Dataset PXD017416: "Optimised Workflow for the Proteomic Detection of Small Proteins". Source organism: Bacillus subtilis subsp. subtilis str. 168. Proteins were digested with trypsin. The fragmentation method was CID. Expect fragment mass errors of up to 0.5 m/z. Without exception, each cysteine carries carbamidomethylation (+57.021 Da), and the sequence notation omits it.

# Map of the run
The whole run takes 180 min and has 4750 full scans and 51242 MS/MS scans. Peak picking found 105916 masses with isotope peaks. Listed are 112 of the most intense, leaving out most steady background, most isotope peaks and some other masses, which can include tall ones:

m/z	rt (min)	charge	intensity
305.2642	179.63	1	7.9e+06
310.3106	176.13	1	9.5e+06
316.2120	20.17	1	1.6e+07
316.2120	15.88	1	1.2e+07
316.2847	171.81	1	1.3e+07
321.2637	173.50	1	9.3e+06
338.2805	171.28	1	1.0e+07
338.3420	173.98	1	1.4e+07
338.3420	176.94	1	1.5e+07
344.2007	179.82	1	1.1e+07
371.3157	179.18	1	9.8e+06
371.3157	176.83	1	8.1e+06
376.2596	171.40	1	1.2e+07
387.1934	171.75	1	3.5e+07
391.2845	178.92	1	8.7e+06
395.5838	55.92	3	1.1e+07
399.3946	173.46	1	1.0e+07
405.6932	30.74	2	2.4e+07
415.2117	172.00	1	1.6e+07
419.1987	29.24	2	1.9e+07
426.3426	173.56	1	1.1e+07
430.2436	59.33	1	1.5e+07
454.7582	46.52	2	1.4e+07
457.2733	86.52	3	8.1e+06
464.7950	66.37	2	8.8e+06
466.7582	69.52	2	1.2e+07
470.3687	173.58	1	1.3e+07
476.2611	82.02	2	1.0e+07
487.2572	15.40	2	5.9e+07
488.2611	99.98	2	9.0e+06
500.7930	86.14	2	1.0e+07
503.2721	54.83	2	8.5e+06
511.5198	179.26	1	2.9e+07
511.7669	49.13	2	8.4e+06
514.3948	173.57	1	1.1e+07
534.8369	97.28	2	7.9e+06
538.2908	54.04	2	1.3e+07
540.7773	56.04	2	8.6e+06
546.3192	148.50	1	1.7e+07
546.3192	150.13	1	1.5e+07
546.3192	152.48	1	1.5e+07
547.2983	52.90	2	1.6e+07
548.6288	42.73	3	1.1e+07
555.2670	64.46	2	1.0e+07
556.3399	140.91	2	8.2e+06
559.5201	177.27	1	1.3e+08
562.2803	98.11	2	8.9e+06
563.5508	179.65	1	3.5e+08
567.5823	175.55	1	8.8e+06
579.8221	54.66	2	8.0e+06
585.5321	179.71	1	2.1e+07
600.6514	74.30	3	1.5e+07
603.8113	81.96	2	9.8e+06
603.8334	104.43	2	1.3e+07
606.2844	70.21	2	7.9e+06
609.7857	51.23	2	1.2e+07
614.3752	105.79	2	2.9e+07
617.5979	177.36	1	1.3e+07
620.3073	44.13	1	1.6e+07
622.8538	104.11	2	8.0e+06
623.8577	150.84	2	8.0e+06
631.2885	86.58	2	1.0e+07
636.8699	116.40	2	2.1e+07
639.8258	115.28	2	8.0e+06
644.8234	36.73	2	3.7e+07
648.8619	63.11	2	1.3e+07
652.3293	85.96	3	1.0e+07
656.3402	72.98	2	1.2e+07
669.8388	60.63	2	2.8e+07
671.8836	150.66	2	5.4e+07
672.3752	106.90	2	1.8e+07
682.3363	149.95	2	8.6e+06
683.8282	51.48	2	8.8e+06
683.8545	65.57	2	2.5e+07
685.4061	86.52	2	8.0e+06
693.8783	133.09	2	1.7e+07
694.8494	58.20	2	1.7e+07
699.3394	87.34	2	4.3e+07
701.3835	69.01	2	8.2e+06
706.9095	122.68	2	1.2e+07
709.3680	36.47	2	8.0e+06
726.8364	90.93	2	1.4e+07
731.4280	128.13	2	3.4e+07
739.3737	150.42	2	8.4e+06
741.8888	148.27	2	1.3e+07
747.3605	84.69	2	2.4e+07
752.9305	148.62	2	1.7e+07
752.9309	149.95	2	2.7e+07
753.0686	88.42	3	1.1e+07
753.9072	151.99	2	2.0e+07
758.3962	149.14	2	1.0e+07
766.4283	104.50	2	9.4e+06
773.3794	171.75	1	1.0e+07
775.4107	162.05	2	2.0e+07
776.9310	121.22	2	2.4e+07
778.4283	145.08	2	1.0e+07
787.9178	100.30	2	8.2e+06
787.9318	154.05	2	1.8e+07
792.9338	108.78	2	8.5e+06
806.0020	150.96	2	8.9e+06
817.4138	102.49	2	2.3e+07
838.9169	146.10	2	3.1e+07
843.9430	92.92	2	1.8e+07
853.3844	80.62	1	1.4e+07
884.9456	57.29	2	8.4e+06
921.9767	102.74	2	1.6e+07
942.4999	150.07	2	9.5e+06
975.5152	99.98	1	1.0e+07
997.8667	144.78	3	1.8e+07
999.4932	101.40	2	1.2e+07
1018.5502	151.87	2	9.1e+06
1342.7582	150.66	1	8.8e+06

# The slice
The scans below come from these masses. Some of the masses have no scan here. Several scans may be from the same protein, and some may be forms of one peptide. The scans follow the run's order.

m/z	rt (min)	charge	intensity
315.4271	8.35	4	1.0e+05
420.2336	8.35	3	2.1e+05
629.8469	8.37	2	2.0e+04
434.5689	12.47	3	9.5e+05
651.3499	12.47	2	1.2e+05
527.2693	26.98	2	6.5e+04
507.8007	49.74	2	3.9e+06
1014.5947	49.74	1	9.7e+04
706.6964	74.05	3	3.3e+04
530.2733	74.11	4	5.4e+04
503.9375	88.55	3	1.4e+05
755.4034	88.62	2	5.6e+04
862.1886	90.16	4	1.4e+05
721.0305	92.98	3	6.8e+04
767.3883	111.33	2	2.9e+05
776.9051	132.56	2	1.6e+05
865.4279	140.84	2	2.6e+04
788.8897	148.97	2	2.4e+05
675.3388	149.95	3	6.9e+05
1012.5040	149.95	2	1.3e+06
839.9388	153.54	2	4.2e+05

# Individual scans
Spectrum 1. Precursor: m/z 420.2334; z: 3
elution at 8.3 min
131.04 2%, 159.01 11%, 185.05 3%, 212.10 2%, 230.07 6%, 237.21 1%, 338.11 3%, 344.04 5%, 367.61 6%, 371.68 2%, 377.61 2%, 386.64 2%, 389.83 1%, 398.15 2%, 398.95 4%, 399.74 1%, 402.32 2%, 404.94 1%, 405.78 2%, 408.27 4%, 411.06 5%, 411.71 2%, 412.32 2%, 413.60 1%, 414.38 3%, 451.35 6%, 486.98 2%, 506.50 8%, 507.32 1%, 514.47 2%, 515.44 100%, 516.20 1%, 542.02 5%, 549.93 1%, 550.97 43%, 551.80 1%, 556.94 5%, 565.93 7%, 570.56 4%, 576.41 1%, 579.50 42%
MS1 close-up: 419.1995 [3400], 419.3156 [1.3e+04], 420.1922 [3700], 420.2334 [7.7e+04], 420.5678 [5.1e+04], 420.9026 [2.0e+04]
Best candidate: TGAPSRTDRVAK 99%
Identified fragments:
159.01  b2
212.10  b3-18
230.07  b3
506.50  y9-18^2
515.44  y9^2
550.97  y10^2
556.94  b11^2
579.50  y11^2

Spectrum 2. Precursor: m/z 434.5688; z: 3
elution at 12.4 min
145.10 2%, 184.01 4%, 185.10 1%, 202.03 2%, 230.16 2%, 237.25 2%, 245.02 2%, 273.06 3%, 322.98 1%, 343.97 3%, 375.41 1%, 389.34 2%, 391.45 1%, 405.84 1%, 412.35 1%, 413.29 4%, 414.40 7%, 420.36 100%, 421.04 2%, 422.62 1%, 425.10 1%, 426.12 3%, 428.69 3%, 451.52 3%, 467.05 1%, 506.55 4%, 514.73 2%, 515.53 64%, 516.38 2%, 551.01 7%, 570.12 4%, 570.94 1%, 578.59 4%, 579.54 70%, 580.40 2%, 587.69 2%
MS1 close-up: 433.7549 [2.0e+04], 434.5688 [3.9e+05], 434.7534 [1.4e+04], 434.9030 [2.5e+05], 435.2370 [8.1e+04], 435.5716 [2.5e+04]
Against scan 1, this peptide measures about 43.01 Da heavier. Shared peaks include scan 1's y9^2, y10^2 and y11^2. Moved by the same mass: that scan's b2 to 202.03, b3 to 273.06.
Best candidate: [+43.0058]-TGAPSRTDRVAK 85%
Identified fragments:
184.01  b2-18
202.03  b2
273.06  b3
428.69  p-18^3
515.53  y9^2
551.01  y10^2
579.54  y11^2

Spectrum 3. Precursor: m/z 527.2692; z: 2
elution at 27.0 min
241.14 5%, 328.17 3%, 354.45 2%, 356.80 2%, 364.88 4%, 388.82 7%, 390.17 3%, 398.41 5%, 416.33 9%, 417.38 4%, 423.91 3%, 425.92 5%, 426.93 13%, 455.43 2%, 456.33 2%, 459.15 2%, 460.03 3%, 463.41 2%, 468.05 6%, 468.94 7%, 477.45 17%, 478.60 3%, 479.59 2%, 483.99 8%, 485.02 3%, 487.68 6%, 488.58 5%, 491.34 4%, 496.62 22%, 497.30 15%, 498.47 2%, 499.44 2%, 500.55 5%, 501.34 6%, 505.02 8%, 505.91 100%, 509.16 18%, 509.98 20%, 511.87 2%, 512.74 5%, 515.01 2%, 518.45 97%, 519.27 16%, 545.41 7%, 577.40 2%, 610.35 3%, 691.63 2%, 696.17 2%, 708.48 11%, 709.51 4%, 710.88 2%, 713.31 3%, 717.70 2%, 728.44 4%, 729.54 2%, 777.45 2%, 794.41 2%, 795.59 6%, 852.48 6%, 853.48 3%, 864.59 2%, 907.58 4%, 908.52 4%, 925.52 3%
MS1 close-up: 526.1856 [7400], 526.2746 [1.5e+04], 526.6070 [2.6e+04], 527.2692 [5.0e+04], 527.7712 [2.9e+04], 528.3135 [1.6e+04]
Best candidate: [+43.0058]-GTGSYERLK 85%
Identified fragments:
241.14  b3-18
328.17  b4-18
416.33  y3
426.93  y7^2
477.45  y8^2
509.16  b5
518.45  p-18^2
545.41  y4
708.48  y5
709.51  y5 iso1
794.41  b7
852.48  y7
853.48  y7 iso1
907.58  b8

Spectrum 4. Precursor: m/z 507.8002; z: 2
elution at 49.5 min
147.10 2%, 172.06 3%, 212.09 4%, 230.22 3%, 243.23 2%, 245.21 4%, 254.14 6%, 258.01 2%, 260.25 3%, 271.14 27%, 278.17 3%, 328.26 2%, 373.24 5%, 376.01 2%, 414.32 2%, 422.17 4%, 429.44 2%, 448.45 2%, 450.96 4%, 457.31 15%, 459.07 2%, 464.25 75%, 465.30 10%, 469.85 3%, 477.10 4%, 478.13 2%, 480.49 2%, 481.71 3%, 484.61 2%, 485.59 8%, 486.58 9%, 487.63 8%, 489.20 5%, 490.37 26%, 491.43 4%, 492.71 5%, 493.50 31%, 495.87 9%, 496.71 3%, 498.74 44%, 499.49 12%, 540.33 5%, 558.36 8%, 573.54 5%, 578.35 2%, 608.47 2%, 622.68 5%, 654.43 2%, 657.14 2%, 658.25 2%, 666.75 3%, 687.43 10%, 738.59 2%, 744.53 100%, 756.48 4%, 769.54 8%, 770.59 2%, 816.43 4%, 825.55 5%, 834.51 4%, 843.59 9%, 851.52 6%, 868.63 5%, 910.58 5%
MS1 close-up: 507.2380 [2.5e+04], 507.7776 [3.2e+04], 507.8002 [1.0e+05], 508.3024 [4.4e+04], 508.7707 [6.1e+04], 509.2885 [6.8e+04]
Best candidate: NGVGNSILIK 99%
Identified fragments:
147.10  y1
172.06  b2
254.14  b3-17
260.25  y2
271.14  b3
328.26  b4
373.24  y3
486.58  y4
498.74  p-18^2
573.54  y5
687.43  y6
744.53  y7
825.55  y8-18
843.59  y8
851.52  b9-17
868.63  b9

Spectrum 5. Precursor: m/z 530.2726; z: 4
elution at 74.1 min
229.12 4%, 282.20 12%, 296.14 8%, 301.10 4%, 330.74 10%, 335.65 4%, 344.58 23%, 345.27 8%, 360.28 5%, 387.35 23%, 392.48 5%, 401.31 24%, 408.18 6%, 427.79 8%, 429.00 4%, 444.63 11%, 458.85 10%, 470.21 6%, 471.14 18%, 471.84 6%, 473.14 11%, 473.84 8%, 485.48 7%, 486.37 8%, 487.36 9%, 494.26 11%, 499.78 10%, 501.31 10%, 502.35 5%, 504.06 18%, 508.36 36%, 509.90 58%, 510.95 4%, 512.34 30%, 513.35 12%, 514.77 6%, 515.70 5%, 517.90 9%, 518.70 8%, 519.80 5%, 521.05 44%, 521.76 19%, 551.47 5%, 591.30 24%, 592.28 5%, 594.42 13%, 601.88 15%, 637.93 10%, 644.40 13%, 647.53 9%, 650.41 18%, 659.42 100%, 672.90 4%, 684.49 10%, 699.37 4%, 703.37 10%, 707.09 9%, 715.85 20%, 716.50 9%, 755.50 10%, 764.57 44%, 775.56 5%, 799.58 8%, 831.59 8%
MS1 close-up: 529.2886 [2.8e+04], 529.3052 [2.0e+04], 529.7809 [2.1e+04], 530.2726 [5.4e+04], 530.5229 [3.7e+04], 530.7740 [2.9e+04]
Best candidate: TSRVFPLDTNNHNTLFGGK 99%
Identified fragments:
345.27  b3
458.85  b8^2
551.47  y10^2
591.30  b5
592.28  b5 iso1
601.88  y11^2
644.40  y17^3
659.42  y12^2
715.85  y13^2
764.57  y14^2
799.58  b14^2

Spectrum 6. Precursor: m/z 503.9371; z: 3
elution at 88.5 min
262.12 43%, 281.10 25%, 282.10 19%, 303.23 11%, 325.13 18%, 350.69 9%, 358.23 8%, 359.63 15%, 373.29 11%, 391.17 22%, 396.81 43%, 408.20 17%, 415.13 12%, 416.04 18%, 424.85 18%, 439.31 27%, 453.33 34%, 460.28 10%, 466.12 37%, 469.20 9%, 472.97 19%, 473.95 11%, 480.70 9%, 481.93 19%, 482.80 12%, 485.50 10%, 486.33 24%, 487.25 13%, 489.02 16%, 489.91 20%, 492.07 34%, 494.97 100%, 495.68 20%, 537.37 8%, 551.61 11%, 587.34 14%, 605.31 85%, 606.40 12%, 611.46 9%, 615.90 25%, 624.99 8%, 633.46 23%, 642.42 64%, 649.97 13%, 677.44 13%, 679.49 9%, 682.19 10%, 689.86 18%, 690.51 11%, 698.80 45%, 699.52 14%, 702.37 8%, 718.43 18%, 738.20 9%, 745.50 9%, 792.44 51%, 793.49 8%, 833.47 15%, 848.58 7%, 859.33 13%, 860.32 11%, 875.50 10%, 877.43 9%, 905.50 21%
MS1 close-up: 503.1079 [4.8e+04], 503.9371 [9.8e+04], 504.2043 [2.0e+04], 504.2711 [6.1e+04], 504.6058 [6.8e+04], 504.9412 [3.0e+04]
Best candidate: ILRMYDLTLEDK 99%
Identified fragments:
262.12  y2
359.63  y6^2
391.17  y3
396.81  b6^2
453.33  b7^2
486.33  a4 or y4-18
494.97  b8-18^2
587.34  y5-18
605.31  y5
606.40  y5 iso1
624.99  b10^2
642.42  y10^2
677.44  b5
698.80  y11^2
718.43  y6
792.44  b6
793.49  b6 iso1
833.47  y7
905.50  b7

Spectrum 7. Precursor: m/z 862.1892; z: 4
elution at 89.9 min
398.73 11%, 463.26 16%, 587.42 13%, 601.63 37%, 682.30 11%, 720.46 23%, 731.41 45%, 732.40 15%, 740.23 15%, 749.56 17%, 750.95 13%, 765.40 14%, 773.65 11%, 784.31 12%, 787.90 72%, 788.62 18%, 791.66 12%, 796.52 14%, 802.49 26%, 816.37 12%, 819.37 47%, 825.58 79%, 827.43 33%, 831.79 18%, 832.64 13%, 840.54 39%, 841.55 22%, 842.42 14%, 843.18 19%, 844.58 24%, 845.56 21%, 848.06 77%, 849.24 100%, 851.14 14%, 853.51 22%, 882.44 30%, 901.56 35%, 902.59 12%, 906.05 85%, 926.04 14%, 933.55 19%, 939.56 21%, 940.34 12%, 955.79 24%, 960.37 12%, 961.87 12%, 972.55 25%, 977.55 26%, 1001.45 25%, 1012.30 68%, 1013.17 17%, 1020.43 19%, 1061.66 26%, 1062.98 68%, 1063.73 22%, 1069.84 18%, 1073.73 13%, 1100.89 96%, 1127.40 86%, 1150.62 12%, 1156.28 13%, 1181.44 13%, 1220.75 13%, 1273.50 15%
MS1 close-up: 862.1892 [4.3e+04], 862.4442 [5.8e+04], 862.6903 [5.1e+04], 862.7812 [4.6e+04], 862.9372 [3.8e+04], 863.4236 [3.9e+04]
Best candidate: none found

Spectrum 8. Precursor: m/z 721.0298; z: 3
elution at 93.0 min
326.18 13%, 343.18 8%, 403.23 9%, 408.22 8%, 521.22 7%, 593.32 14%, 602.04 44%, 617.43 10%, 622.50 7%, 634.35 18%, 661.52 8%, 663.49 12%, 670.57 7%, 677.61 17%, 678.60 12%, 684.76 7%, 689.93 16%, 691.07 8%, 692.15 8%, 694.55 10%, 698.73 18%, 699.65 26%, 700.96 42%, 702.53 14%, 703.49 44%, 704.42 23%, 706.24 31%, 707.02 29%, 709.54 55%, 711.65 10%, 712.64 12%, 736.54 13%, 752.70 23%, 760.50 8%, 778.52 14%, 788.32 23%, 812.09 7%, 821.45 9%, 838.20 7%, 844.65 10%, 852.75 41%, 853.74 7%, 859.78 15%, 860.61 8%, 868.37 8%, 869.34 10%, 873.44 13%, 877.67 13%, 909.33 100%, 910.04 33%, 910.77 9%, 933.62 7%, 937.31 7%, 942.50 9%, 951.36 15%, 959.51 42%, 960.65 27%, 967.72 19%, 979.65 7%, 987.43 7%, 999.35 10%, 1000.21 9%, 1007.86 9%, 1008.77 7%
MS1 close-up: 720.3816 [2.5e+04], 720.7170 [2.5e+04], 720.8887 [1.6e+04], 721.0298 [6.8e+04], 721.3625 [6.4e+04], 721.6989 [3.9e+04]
Best candidate: [+43.0058]-TSRVFPLDTNNHNTLFGGK 70%
Identified fragments:
408.22  y4
521.22  y5
602.04  y11^2
622.50  y6
634.35  b5
736.54  y7
812.09  b14-18^2
838.20  y15^2
844.65  b7
873.44  y8
877.67  b15^2
951.36  b16^2
959.51  b8
960.65  b8 iso1
979.65  b17^2
987.43  y9
1007.86  b18^2

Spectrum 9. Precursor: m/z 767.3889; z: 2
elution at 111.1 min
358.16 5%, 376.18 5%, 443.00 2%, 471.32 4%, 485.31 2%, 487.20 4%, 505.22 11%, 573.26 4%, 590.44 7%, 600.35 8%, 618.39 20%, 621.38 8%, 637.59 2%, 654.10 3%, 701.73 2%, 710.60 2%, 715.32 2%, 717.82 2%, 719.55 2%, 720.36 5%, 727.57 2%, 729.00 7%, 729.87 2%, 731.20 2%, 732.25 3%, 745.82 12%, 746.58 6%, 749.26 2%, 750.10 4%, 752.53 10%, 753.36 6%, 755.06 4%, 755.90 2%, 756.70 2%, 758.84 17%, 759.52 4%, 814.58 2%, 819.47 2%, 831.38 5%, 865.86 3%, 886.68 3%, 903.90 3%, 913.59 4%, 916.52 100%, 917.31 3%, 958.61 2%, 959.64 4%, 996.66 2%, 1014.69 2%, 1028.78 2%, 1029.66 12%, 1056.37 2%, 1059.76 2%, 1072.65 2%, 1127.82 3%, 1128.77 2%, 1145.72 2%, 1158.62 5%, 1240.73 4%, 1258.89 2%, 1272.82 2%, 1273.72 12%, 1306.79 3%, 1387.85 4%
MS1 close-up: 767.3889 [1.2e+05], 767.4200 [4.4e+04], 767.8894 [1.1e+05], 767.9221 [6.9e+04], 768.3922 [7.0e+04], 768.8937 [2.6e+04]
Best candidate: FLDELPVVDETEK 99%
Identified fragments:
358.16  b3-18
376.18  b3
487.20  b4-18
505.22  b4
590.44  a5
600.35  b5-18
618.39  b5
621.38  y5
715.32  b6
720.36  y6
814.58  b7
913.59  b8
916.52  y8
1029.66  y9
1158.62  y10
1240.73  b11-18
1273.72  y11
1387.85  b12

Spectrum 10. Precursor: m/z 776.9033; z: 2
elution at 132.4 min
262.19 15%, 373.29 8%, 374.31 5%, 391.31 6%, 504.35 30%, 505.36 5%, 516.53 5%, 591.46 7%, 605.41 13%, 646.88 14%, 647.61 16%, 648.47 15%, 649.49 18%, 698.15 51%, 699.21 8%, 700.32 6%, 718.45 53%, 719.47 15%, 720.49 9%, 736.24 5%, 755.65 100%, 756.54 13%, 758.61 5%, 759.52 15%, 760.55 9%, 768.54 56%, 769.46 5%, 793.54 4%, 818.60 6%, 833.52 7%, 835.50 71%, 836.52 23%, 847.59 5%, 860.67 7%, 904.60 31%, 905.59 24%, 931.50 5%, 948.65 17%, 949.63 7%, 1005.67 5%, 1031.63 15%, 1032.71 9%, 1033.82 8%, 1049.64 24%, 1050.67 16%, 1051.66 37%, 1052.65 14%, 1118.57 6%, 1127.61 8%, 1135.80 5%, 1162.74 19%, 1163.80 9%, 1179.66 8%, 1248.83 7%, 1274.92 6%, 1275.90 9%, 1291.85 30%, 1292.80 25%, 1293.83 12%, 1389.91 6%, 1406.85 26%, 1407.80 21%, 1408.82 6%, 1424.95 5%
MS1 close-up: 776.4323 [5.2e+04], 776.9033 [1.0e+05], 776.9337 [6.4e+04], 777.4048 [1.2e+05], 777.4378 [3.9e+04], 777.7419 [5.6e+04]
Relative to scan 6, this peptide measures about 43.00 Da heavier. Recurring here: scan 6's y2, y3, y5, y6 and y7. Moved by the same mass: that scan's b5 to 720.49, b6 to 835.50, b7 to 948.65.
Best candidate: [+43.0058]-ILRMYDLTLEDK 85%
Identified fragments:
262.19  y2
373.29  y3-18
391.31  y3
504.35  y4
505.36  y4 iso1
605.41  y5
718.45  y6
719.47  y6 iso1
720.49  b5
818.60  b6-17
833.52  y7
835.50  b6
836.52  b6 iso1
931.50  b7-17
948.65  b7
949.63  b7 iso1
1031.63  b8-18
1032.71  b8-18 iso1
1049.64  b8
1050.67  b8 iso1
1127.61  y9
1162.74  b9
1163.80  b9 iso1
1291.85  b10
1292.80  b10 iso1
1406.85  b11
1407.80  b11 iso1

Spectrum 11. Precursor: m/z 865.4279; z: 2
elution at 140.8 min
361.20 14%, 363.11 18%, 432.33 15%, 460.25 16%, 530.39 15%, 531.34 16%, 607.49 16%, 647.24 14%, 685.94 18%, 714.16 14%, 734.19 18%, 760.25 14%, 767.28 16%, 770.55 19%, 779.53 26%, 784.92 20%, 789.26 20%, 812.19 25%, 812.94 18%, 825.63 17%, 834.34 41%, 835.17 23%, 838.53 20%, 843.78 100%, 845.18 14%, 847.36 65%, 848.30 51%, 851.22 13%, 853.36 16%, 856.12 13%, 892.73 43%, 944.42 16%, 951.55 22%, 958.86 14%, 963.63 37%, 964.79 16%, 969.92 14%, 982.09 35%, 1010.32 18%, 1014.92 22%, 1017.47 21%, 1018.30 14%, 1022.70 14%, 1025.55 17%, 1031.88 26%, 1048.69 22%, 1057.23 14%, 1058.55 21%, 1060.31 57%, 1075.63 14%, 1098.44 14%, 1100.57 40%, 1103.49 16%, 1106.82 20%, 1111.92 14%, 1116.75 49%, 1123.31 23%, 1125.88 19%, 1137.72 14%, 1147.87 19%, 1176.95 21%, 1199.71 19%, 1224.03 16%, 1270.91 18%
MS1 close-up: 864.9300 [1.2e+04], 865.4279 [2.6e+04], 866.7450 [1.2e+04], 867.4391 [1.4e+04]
Best candidate: [+43.0058]-GMEVAVHAIGDLAFEK 60%
Identified fragments:
361.20  b3
432.33  a4
460.25  b4
531.34  b5
607.49  y5
779.53  y7
838.53  b8
892.73  y8
951.55  b9
963.63  y9
964.79  y9 iso1
1100.57  y10
1199.71  y11
1270.91  y12

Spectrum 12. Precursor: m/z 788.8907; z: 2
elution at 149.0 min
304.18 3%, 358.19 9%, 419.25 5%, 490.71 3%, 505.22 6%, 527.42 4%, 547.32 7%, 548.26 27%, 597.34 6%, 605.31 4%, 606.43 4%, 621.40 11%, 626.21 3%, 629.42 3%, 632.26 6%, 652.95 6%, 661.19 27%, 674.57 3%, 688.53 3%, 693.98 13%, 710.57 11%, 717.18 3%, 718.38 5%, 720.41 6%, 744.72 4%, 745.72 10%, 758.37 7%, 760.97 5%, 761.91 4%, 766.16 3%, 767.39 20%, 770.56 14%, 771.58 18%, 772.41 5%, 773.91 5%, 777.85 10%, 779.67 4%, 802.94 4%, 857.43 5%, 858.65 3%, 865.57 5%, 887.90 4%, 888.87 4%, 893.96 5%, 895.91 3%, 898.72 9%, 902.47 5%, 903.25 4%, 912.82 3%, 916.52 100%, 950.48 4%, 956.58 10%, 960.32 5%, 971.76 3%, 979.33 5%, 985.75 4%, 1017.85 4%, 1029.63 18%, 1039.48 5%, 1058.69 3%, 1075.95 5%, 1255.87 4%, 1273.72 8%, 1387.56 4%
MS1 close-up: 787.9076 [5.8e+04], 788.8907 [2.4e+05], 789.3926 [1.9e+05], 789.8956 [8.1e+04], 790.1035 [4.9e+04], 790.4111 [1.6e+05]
Compared with scan 9, this peptide measures about 43.00 Da heavier. Shared peaks include scan 9's y5, y6, y8, y9 and y11. Moved by the same mass: scan 9's b3 to 419.25, b4 to 548.26, b5 to 661.19, b6 to 758.37, b7 to 857.43.
Best candidate: [+43.0058]-FLDELPVVDETEK 90%
Identified fragments:
304.18  b2
419.25  b3
548.26  b4
621.40  y5
661.19  b5
693.98  y12^2
720.41  y6
758.37  b6
857.43  b7
916.52  y8
956.58  b8
1029.63  y9
1273.72  y11

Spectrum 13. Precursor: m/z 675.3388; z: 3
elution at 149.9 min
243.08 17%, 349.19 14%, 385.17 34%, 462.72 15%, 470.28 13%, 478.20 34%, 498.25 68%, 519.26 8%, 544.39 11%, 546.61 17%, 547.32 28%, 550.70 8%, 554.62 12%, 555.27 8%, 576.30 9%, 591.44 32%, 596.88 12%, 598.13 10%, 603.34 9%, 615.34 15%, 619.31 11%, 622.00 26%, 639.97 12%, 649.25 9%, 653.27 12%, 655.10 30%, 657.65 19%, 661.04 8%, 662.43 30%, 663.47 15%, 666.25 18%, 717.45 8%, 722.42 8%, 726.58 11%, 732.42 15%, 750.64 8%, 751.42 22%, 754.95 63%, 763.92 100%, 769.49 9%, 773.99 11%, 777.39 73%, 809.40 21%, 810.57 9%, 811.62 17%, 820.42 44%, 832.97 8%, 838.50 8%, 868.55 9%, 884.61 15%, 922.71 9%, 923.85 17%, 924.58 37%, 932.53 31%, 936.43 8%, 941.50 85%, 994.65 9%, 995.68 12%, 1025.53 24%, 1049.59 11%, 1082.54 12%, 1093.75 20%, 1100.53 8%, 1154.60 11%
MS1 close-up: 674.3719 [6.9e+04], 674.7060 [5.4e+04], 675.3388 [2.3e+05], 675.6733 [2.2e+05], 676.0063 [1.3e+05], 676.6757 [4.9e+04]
Best candidate: [+43.0058]-VNQIGTLTETFDAIEMAK 85%
Identified fragments:
349.19  y3
385.17  b3
462.72  y8^2
470.28  a4
478.20  y4
498.25  b4
550.70  b10^2
555.27  b5
591.44  y5
615.34  b11-18^2
662.43  y6
663.47  y6 iso1
717.45  b13^2
751.42  b7-18
754.95  y14-18^2
763.92  y14^2
769.49  b7
773.99  b14^2
777.39  y7
820.42  y15^2
838.50  b15^2
884.61  y16^2
924.58  y8
932.53  y17-18^2
941.50  y17^2
1025.53  y9
1082.54  b10-18
1100.53  b10
1154.60  y10

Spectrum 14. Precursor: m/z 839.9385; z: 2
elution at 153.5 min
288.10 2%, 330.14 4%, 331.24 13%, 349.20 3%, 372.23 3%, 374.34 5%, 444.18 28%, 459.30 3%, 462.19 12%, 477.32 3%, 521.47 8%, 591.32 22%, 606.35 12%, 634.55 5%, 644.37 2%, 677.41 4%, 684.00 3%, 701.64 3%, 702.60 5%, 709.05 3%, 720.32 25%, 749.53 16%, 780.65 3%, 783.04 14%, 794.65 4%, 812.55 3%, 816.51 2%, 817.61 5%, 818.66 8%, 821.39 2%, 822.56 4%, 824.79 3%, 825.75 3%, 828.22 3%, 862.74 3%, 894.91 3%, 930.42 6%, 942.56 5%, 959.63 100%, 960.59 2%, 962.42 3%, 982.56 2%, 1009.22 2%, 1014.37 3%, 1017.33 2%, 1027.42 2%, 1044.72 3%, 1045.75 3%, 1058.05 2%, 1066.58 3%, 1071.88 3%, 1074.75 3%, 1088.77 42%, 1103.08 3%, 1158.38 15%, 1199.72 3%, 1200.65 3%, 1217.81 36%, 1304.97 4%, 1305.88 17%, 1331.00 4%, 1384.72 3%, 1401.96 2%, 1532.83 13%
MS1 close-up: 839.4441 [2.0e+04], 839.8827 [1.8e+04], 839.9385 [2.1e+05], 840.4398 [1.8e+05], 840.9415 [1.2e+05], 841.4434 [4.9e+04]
Best candidate: [+43.0058]-AFSLEEPIDLFNLK 90%
Identified fragments:
331.24  b3-18
349.20  b3
374.34  y3
444.18  b4-18
462.19  b4
521.47  y4
591.32  b5
634.55  y5
702.60  b6-18
720.32  b6
749.53  y6
783.04  y13^2
817.61  b7
862.74  y7
930.42  b8
942.56  y8-17
959.63  y8
960.59  y8 iso1
1045.75  b9
1088.77  y9
1158.38  b10
1199.72  y10-18
1217.81  y10
1305.88  b11
1331.00  y11
1532.83  b13

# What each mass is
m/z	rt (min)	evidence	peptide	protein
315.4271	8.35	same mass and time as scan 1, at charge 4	TGAPSRTDRVAK	eno
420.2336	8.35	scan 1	TGAPSRTDRVAK	eno
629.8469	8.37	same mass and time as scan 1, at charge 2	TGAPSRTDRVAK	eno
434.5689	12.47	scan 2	[+43.0058]-TGAPSRTDRVAK	eno
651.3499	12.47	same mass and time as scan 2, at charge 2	[+43.0058]-TGAPSRTDRVAK	eno
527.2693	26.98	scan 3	[+43.0058]-GTGSYERLK	ytcJ
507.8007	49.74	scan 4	NGVGNSILIK	eno
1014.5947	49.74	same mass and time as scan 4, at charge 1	NGVGNSILIK	eno
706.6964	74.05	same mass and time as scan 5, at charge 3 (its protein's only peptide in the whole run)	TSRVFPLDTNNHNTLFGGK	ykhA (rests on one peptide)
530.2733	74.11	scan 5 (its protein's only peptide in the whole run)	TSRVFPLDTNNHNTLFGGK	ykhA (rests on one peptide)
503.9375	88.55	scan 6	ILRMYDLTLEDK	yddK
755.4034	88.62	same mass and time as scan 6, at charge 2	ILRMYDLTLEDK	yddK
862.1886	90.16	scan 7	no label	-
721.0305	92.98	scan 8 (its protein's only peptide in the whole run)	[+43.0058]-TSRVFPLDTNNHNTLFGGK (uncertain)	ykhA, if the peptide is right (rests on one peptide)
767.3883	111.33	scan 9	FLDELPVVDETEK	yddK
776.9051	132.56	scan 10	[+43.0058]-ILRMYDLTLEDK	yddK
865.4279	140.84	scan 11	[+43.0058]-GMEVAVHAIGDLAFEK (uncertain)	ytcJ, if the peptide is right
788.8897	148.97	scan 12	[+43.0058]-FLDELPVVDETEK	yddK
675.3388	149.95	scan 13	[+43.0058]-VNQIGTLTETFDAIEMAK	eno
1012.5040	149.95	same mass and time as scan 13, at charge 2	[+43.0058]-VNQIGTLTETFDAIEMAK	eno
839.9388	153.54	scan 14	[+43.0058]-AFSLEEPIDLFNLK	yddK

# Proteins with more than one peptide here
- Scans 1, 2, 4 and 13: 3 peptides of Enolase (eno, P37869). These scans cover residues 330-357 and 391-402 of its 430 residues.
- Scans 6, 9, 10, 12 and 14: 3 peptides of Uncharacterized protein YddK (yddK, P96648). These scans cover residues 86-98, 225-238 and 241-252 of its 266 residues.